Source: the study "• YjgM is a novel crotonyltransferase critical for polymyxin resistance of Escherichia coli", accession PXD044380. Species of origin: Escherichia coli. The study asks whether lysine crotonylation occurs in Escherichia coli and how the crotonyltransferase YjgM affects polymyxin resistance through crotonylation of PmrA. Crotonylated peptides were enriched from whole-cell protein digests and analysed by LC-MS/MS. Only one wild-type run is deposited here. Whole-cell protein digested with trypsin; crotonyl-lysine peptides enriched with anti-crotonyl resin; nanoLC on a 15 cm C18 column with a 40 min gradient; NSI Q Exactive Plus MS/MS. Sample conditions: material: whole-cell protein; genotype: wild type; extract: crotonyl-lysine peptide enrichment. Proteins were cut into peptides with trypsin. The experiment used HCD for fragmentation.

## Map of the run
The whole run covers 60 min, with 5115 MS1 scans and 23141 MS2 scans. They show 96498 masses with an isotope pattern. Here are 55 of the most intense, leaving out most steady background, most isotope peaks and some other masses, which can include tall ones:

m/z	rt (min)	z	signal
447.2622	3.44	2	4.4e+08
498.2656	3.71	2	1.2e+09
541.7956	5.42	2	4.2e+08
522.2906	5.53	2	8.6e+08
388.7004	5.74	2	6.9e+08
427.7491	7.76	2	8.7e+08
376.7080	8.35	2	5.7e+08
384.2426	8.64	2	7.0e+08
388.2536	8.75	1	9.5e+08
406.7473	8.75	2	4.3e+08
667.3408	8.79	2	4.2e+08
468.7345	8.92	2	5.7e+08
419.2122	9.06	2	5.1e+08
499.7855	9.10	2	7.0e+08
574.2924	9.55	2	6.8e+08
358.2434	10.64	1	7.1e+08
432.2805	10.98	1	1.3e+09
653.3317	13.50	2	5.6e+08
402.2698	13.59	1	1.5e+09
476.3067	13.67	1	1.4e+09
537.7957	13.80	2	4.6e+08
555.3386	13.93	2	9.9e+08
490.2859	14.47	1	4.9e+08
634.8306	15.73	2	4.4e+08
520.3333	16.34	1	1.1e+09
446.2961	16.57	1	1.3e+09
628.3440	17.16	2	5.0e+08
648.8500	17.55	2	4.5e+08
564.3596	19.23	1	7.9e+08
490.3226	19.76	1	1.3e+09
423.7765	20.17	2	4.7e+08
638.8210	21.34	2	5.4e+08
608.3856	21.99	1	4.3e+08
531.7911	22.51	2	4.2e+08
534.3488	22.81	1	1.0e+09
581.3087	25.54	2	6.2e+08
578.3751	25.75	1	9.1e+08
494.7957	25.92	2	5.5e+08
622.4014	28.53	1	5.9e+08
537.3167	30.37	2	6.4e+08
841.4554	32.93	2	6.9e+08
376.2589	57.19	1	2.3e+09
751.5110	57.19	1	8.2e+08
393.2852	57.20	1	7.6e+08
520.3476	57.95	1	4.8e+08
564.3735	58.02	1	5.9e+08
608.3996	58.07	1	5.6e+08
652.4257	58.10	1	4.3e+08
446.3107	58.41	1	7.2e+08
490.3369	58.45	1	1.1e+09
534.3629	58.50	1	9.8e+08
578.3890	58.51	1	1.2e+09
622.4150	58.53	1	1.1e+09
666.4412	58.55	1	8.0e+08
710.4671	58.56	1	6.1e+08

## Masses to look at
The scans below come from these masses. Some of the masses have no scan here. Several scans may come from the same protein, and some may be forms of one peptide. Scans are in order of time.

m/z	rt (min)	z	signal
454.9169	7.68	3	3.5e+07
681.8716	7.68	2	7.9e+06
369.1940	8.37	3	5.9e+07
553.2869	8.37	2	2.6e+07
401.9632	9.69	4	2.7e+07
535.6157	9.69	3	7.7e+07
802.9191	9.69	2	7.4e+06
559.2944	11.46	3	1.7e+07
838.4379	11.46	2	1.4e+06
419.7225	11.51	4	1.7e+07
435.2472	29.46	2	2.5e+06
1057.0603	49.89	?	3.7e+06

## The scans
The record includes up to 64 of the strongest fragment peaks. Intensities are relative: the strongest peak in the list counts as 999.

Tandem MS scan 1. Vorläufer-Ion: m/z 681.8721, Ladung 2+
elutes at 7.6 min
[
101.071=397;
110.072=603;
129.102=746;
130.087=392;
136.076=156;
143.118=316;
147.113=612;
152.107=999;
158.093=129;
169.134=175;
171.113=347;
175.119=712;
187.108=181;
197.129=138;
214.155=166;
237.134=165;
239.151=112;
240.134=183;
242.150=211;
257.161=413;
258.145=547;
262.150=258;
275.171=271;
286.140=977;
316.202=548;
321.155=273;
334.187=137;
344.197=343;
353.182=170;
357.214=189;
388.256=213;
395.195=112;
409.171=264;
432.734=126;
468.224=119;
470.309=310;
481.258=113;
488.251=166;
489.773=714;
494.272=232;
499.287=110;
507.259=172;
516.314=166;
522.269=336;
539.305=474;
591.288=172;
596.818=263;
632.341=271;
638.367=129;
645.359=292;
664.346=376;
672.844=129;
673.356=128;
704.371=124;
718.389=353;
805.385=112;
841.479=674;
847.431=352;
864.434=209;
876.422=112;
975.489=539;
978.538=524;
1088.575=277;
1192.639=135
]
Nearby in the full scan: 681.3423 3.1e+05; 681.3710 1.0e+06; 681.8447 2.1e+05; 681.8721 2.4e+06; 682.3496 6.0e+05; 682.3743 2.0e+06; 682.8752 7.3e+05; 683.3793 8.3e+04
Fragment ions: 147.113 = y1, 275.171 = y2, 388.256 = y3, 516.314 = y4, 645.359 = y5, 841.479 = y6, 978.538 = y7, 489.773 = y7++, 539.305 = y8++, 1192.639 = y9, 596.818 = y9++, 632.341 = y10++, 171.113 = b2, 286.140 = b3, 522.269 = b5, 718.389 = b6, 847.431 = b7, 975.489 = b8, 488.251 = b8++, 1088.575 = b9, 129.102 = y1-H2O, 130.087 = y1-NH3, 257.161 = y2-H2O, 499.287 = y4-NH3, 481.258 = y7-NH3++, 143.118 = a2, 258.145 = a3, 494.272 = a5, 673.356 = p-NH3++, 214.155 = int. QL-CO, 237.134 = int. VH, 242.150 = int. QL, 334.187 = int. HK[Crotonyl], 591.288 = int. HK[Crotonyl]EQ, 101.071 = imm(Q), 110.072 = imm(H)
Match: VADVHK[Crotonyl]EQLQK
Confidence: 0.99
Alternative assignments: none
Source protein: Inner membrane protein YlaC (ylaC, P0AAS1)

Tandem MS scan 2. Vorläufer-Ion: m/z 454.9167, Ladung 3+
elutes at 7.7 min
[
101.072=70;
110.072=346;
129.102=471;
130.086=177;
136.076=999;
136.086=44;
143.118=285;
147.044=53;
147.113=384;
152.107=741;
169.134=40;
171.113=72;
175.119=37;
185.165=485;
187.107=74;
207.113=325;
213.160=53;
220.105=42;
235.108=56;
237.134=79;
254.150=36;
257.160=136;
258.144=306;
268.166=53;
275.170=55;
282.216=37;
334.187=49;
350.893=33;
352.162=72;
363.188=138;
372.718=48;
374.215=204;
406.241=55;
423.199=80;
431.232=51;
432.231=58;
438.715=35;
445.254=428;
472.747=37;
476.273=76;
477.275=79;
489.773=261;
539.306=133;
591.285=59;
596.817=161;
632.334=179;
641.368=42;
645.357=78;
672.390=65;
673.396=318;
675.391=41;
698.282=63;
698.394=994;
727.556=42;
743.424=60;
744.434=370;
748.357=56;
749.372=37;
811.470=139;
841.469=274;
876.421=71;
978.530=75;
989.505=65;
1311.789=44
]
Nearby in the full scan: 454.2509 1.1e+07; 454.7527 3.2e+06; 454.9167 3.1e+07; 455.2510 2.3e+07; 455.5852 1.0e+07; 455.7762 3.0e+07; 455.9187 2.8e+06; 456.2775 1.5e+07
Same neutral mass as scan 1, in a different charge state and at about the same time. Shared peaks include scan 1's y2, y5, y6, y7, y7++, y8++, y9++ and y10++.
Fragment ions: 147.113 = y1, 275.170 = y2, 645.357 = y5, 841.469 = y6, 978.530 = y7, 489.773 = y7++, 539.306 = y8++, 596.817 = y9++, 632.334 = y10++, 171.113 = b2, 129.102 = y1-H2O, 130.086 = y1-NH3, 257.160 = y2-H2O, 143.118 = a2, 258.144 = a3, 352.162 = int. DVH, 423.199 = int. ADVH, 591.285 = int. HK[Crotonyl]EQ, 101.072 = imm(Q), 110.072 = imm(H)
Match: VADVHK[Crotonyl]EQLQK
Confidence: 0.99
Alternative assignments: none
Source protein: Inner membrane protein YlaC (ylaC, P0AAS1)

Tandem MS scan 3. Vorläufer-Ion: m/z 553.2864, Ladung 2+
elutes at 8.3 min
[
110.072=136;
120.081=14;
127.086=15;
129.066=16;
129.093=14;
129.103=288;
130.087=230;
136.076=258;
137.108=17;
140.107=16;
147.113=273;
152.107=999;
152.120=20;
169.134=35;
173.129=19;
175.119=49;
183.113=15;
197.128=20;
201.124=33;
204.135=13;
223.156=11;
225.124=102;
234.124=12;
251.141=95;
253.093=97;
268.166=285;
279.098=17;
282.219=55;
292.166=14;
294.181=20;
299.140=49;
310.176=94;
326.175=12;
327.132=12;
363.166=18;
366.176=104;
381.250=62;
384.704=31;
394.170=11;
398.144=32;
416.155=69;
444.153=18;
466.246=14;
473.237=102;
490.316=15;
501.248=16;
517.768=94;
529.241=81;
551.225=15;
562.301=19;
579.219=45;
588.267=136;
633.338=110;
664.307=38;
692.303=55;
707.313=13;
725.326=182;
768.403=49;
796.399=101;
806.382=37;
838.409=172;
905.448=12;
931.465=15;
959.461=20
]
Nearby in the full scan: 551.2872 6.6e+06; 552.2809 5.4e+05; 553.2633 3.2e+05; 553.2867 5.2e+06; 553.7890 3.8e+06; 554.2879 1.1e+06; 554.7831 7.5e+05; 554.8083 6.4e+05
Fragment ions: 147.113 = y1, 310.176 = y2, 473.237 = y3, 588.267 = y4, 725.326 = y5, 363.166 = y5++, 838.409 = y6, 517.768 = y7++, 268.166 = b2, 381.250 = b3, 633.338 = b5, 796.399 = b6, 959.461 = b7, 129.103 = y1-H2O, 130.087 = y1-NH3, 292.166 = y2-H2O, 707.313 = y5-H2O, 251.141 = b2-NH3, 768.403 = a6, 931.465 = a7, 253.093 = int. HD, 279.098 = int. DY, 299.140 = int. YY-CO, 327.132 = int. YY, 366.176 = int. LHD, 416.155 = int. HDY, 529.241 = int. LHDY, 562.301 = int. K[Crotonyl]LHD, 579.219 = int. HDYY, 110.072 = imm(H), 136.076 = imm(Y)
Match: AK[Crotonyl]LHDYYK
Confidence: 0.99
Alternative assignments: none
Source protein: Large ribosomal subunit protein uL5 (rplE, P62401)

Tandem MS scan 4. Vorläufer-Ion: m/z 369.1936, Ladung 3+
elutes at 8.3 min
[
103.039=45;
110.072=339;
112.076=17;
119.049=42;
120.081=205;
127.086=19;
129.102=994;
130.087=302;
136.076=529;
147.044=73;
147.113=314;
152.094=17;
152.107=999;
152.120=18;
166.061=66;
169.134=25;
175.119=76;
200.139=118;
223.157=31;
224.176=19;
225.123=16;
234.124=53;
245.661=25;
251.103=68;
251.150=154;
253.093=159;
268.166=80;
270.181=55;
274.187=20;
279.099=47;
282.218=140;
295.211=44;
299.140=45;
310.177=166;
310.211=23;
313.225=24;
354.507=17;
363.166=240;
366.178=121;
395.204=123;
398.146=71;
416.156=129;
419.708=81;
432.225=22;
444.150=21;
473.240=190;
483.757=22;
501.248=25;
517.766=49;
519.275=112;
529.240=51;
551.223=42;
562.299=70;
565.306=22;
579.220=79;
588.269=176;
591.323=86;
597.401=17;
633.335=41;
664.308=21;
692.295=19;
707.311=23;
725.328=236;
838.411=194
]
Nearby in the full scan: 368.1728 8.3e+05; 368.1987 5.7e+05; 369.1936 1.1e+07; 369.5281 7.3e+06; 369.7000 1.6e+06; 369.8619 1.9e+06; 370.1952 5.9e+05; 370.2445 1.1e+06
Same neutral mass as scan 3, at another charge and at about the same time. The peaks in common include scan 3's y1, y2, y3, y4, y5, y5++, y6 and y7++.
Fragment ions: 147.113 = y1, 310.177 = y2, 473.240 = y3, 588.269 = y4, 725.328 = y5, 363.166 = y5++, 838.411 = y6, 419.708 = y6++, 517.766 = y7++, 268.166 = b2, 633.335 = b5, 129.102 = y1-H2O, 130.087 = y1-NH3, 707.311 = y5-H2O, 366.178 = int. LHD, 416.156 = int. HDY, 529.240 = int. LHDY, 562.299 = int. K[Crotonyl]LHD, 579.220 = int. HDYY, 110.072 = imm(H), 136.076 = imm(Y)
Match: AK[Crotonyl]LHDYYK
Confidence: 0.99
Alternative assignments: none
Source protein: Large ribosomal subunit protein uL5 (rplE, P62401)

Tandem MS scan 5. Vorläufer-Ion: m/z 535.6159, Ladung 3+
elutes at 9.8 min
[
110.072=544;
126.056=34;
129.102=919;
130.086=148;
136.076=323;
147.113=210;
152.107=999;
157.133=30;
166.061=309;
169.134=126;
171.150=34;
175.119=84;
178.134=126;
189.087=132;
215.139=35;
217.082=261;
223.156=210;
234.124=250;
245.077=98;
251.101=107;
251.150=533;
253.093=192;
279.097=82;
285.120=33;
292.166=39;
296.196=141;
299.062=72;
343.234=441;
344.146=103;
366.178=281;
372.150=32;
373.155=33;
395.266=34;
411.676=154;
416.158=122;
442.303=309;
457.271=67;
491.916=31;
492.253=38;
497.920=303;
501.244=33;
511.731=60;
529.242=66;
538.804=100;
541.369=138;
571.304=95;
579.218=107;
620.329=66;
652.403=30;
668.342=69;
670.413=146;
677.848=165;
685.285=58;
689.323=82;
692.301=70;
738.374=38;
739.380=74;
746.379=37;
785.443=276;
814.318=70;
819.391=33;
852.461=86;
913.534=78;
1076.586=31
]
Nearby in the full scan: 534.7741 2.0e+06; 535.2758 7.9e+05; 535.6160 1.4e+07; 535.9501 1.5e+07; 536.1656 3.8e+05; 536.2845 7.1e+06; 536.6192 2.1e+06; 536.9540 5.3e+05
Fragment ions: 147.113 = y1, 343.234 = y2, 442.303 = y3, 541.369 = y4, 670.413 = y5, 785.443 = y6, 913.534 = y7, 457.271 = y7++, 1076.586 = y8, 538.804 = y8++, 620.329 = y9++, 677.848 = y10++, 746.379 = y11++, 497.920 = y11+++, 251.150 = b2, 366.178 = b3, 529.242 = b4, 692.301 = b5, 129.102 = y1-H2O, 130.086 = y1-NH3, 652.403 = y5-H2O, 223.156 = a2, 501.244 = a4, 217.082 = int. DE-CO, 245.077 = int. DE, 251.101 = int. DY-CO, 253.093 = int. HD, 279.097 = int. DY, 292.166 = int. YK, 296.196 = int. VK[Crotonyl], 344.146 = int. DEV, 395.266 = int. VVK[Crotonyl], 416.158 = int. HDY, 579.218 = int. HDYY, 110.072 = imm(H), 136.076 = imm(Y)
Match: LHDYYKDEVVK[Crotonyl]K
Confidence: 0.99
Alternative assignments: none
Source protein: Large ribosomal subunit protein uL5 (rplE, P62401)

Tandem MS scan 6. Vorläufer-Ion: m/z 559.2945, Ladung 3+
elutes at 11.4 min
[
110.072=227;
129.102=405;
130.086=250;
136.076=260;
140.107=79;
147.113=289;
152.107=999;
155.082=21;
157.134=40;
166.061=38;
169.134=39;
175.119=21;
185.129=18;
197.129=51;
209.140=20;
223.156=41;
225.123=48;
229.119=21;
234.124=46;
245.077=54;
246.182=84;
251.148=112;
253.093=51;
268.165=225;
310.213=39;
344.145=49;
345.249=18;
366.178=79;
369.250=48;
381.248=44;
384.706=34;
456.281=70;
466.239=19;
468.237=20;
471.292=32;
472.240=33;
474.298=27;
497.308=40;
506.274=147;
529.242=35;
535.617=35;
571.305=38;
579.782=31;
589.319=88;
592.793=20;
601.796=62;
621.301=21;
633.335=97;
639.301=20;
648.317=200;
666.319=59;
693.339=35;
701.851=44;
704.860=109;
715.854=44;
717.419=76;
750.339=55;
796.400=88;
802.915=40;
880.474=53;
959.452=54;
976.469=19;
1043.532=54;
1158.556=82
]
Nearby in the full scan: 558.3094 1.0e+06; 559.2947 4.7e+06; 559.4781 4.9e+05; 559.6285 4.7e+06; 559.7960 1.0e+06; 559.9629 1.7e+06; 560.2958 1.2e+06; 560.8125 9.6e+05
Relative to scan 4, this peptide measures about 570.30 Da heavier. Shared peaks include scan 4's b2, b5 and y1. Moved by the same mass, divided by the ion's charge: that scan's y2 to 880.474 (y7 here), y3 to 1043.532 (y8 here), y4 to 1158.556 (y9 here), y5++ to 648.317 (y10++ here), y6++ to 704.860 (y11++ here).
Fragment ions: 147.113 = y1, 246.182 = y2, 345.249 = y3, 474.298 = y4, 589.319 = y5, 717.419 = y6, 880.474 = y7, 1043.532 = y8, 1158.556 = y9, 579.782 = y9++, 648.317 = y10++, 704.860 = y11++, 802.915 = y12++, 535.617 = y12+++, 268.165 = b2, 381.248 = b3, 633.335 = b5, 796.400 = b6, 959.452 = b7, 601.796 = b9++, 666.319 = b10++, 715.854 = b11++, 129.102 = y1-H2O, 130.086 = y1-NH3, 456.281 = y4-H2O, 571.305 = y5-H2O, 639.301 = y10-H2O++, 251.148 = b4-NH3++, 592.793 = b9-H2O++, 229.119 = int. EV, 245.077 = int. DE, 253.093 = int. HD, 310.213 = int. K[Crotonyl]L, 344.145 = int. DEV, 366.178 = int. LHD, 472.240 = int. KDEV, 529.242 = int. LHDY, 110.072 = imm(H), 136.076 = imm(Y)
Match: AK[Crotonyl]LHDYYKDEVVK
Confidence: 0.99
Alternative assignments: none
Source protein: Large ribosomal subunit protein uL5 (rplE, P62401)

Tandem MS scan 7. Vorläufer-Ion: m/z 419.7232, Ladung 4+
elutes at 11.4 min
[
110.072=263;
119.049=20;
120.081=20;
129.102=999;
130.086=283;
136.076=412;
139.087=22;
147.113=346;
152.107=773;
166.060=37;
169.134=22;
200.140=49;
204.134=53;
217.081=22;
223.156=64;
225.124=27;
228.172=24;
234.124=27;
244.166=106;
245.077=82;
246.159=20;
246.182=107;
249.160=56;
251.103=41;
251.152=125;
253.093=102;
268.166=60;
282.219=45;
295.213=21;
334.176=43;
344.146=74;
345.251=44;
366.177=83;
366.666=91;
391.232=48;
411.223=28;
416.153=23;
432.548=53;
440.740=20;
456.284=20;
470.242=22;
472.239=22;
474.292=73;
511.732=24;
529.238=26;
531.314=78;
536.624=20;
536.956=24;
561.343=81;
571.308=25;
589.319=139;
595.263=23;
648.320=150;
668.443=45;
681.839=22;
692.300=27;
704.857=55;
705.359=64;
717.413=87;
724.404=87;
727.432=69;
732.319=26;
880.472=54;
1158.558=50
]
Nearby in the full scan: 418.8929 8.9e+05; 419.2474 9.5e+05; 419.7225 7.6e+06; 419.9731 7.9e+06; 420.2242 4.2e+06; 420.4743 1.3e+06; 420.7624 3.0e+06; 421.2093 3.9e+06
Same neutral mass as scan 6, at another charge and at about the same time. The peaks in common include that scan's y3, y4, y5, y6, y7, y9, y10++ and y11++.
Fragment ions: 147.113 = y1, 246.182 = y2, 345.251 = y3, 474.292 = y4, 589.319 = y5, 717.413 = y6, 880.472 = y7, 440.740 = y7++, 1158.558 = y9, 648.320 = y10++, 432.548 = y10+++, 704.857 = y11++, 470.242 = y11+++, 268.166 = b2, 129.102 = y1-H2O, 130.086 = y1-NH3, 228.172 = y2-H2O, 456.284 = y4-H2O, 571.308 = y5-H2O, 344.146 = int. DEV, 366.177 = int. LHD, 416.153 = int. HDY, 472.239 = int. KDEV, 529.238 = int. LHDY, 110.072 = imm(H), 136.076 = imm(Y), 705.359 = y11++ isotope
Match: AK[Crotonyl]LHDYYKDEVVK
Confidence: 0.99
Alternative assignments: none
Source protein: Large ribosomal subunit protein uL5 (rplE, P62401)

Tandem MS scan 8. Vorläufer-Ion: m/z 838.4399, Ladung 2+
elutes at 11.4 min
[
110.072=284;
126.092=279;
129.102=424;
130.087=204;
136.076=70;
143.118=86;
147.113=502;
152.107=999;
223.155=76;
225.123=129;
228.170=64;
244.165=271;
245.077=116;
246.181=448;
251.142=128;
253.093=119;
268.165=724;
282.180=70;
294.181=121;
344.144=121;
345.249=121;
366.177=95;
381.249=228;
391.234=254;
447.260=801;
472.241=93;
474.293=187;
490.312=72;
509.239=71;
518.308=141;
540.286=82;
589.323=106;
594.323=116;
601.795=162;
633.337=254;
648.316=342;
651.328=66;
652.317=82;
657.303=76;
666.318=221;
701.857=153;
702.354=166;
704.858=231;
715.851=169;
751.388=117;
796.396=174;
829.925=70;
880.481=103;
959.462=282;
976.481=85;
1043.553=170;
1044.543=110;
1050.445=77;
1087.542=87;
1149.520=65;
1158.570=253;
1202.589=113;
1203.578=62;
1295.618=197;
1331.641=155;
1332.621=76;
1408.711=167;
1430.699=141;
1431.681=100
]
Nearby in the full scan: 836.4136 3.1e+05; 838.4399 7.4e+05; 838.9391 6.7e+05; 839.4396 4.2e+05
Same neutral mass as scan 7, at another charge and at about the same time. Recurring here: that scan's y2, y3, y4, y5, y7, y9, y10++ and y11++.
Fragment ions: 147.113 = y1, 246.181 = y2, 345.249 = y3, 474.293 = y4, 589.323 = y5, 880.481 = y7, 1158.570 = y9, 1295.618 = y10, 648.316 = y10++, 1408.711 = y11, 704.858 = y11++, 268.165 = b2, 381.249 = b3, 518.308 = b4, 633.337 = b5, 796.396 = b6, 959.462 = b7, 1202.589 = b9, 601.795 = b9++, 666.318 = b10++, 1430.699 = b11, 715.851 = b11++, 129.102 = y1-H2O, 130.087 = y1-NH3, 228.170 = y2-H2O, 251.142 = b2-NH3, 490.312 = a4, 829.925 = p-NH3++, 245.077 = int. DE, 253.093 = int. HD, 344.144 = int. DEV, 366.177 = int. LHD, 472.241 = int. KDEV, 110.072 = imm(H), 136.076 = imm(Y)
Match: AK[Crotonyl]LHDYYKDEVVK
Confidence: 0.99
Alternative assignments: none
Source protein: Large ribosomal subunit protein uL5 (rplE, P62401)

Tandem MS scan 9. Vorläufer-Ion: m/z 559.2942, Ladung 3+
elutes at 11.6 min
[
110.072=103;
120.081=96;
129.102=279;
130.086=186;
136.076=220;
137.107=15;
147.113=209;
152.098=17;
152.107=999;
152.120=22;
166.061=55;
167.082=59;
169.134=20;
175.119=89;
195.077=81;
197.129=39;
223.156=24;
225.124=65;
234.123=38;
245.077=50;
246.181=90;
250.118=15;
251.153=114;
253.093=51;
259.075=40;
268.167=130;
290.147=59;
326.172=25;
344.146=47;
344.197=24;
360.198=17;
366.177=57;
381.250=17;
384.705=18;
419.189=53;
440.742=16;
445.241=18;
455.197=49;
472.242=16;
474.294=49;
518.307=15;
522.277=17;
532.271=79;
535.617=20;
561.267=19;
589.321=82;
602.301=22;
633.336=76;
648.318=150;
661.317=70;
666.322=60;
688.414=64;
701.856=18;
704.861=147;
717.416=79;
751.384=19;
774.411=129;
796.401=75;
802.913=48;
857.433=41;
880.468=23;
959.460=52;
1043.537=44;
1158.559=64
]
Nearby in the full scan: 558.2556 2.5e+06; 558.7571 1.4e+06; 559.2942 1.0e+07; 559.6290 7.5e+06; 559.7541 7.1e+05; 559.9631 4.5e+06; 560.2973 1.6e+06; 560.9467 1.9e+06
The same precursor as scan 6 and at about the same time. Recurring here: that scan's y6, y7, y8, y9, y10++, y11++, y12++ and y12+++.
Fragment ions: 147.113 = y1, 246.181 = y2, 474.294 = y4, 589.321 = y5, 717.416 = y6, 880.468 = y7, 440.742 = y7++, 1043.537 = y8, 522.277 = y8++, 1158.559 = y9, 648.318 = y10++, 704.861 = y11++, 802.913 = y12++, 535.617 = y12+++, 268.167 = b2, 381.250 = b3, 518.307 = b4, 633.336 = b5, 796.401 = b6, 959.460 = b7, 666.322 = b10++, 129.102 = y1-H2O, 130.086 = y1-NH3, 344.146 = int. DEV, 366.177 = int. LHD, 472.242 = int. KDEV, 110.072 = imm(H), 136.076 = imm(Y)
Match: AK[Crotonyl]LHDYYKDEVVK
Confidence: 0.99
Alternative assignments: none
Source protein: Large ribosomal subunit protein uL5 (rplE, P62401)

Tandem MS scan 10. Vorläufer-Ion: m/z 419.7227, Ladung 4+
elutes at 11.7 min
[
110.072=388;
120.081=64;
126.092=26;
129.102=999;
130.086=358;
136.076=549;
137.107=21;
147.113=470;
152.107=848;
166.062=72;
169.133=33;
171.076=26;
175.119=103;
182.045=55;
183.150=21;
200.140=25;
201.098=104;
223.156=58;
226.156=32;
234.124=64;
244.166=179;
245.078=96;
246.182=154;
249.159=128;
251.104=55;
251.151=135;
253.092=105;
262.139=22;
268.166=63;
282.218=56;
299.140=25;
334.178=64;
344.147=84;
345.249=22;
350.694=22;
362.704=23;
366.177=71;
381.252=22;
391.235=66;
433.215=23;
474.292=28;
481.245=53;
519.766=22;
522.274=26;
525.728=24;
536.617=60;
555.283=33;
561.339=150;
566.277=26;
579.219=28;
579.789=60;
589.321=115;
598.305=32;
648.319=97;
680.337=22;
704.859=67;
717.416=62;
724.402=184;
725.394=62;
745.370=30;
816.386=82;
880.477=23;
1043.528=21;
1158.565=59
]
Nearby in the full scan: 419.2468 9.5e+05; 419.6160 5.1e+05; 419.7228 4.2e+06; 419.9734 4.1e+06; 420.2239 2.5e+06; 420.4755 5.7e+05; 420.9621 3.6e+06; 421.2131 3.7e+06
Same neutral mass as scan 6, in a different charge state and at about the same time. The peaks in common include scan 6's y4, y5, y6, y7, y9, y9++, y10++ and y11++.
Fragment ions: 147.113 = y1, 246.182 = y2, 345.249 = y3, 474.292 = y4, 589.321 = y5, 717.416 = y6, 880.477 = y7, 522.274 = y8++, 1158.565 = y9, 579.789 = y9++, 648.319 = y10++, 704.859 = y11++, 268.166 = b2, 381.252 = b3, 129.102 = y1-H2O, 130.086 = y1-NH3, 350.694 = y6-NH3++, 344.147 = int. DEV, 366.177 = int. LHD, 579.219 = int. HDYY, 110.072 = imm(H), 136.076 = imm(Y)
Match: AK[Crotonyl]LHDYYKDEVVK
Confidence: 0.99
Alternative assignments: none
Source protein: Large ribosomal subunit protein uL5 (rplE, P62401)

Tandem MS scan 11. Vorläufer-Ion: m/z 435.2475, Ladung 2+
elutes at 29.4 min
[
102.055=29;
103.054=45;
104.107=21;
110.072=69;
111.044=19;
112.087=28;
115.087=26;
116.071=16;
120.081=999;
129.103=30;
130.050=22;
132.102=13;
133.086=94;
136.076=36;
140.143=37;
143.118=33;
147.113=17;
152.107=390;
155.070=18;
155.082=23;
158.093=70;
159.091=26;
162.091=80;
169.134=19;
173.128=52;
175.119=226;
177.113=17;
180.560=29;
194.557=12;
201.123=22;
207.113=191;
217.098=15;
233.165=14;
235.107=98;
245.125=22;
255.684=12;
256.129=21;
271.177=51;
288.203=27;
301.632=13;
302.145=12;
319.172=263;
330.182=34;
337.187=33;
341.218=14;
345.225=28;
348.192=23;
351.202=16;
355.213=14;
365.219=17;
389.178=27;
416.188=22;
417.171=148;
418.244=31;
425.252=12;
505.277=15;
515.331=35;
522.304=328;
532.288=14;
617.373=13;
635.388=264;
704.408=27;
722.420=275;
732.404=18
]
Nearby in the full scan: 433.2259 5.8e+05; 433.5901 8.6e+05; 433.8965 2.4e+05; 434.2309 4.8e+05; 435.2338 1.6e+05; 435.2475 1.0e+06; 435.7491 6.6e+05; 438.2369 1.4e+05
Fragment ions: 175.119 = y1, 288.203 = y2, 522.304 = y4, 635.388 = y5, 722.420 = y6, 235.107 = b2, 348.192 = b3, 158.093 = y1-NH3, 271.177 = y2-NH3, 418.244 = y3-NH3, 505.277 = y4-NH3, 617.373 = y5-H2O, 704.408 = y6-H2O, 217.098 = b2-H2O, 330.182 = b3-H2O, 207.113 = a2, 173.128 = int. SI-CO, 201.123 = int. SI, 112.087 = imm(R-NH3), 120.081 = imm(F)
Match: FSISFIR
Confidence: 0.99
Alternative assignments: none
Source protein: Inner membrane protein YlaC (ylaC, P0AAS1)

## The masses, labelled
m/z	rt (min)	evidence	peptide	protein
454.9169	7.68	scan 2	VADVHK[Crotonyl]EQLQK	ylaC
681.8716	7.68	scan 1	VADVHK[Crotonyl]EQLQK	ylaC
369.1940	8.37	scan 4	AK[Crotonyl]LHDYYK	rplE
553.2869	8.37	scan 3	AK[Crotonyl]LHDYYK	rplE
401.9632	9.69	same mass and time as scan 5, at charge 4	LHDYYKDEVVK[Crotonyl]K	rplE
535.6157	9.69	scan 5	LHDYYKDEVVK[Crotonyl]K	rplE
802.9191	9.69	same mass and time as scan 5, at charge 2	LHDYYKDEVVK[Crotonyl]K	rplE
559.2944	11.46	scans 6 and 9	AK[Crotonyl]LHDYYKDEVVK	rplE
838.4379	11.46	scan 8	AK[Crotonyl]LHDYYKDEVVK	rplE
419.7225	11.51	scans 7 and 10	AK[Crotonyl]LHDYYKDEVVK	rplE
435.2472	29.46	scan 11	FSISFIR	ylaC
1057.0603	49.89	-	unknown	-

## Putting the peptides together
- Scans 1, 2 and 11: 2 peptides of Inner membrane protein YlaC (ylaC, P0AAS1). These scans cover residues 27-33 and 123-133 of its 156 residues.
- Scans 3, 4, 5, 6, 7, 8, 9 and 10: 3 peptides of Large ribosomal subunit protein uL5 (rplE, P62401). These scans cover residues 2-15 of its 179 residues.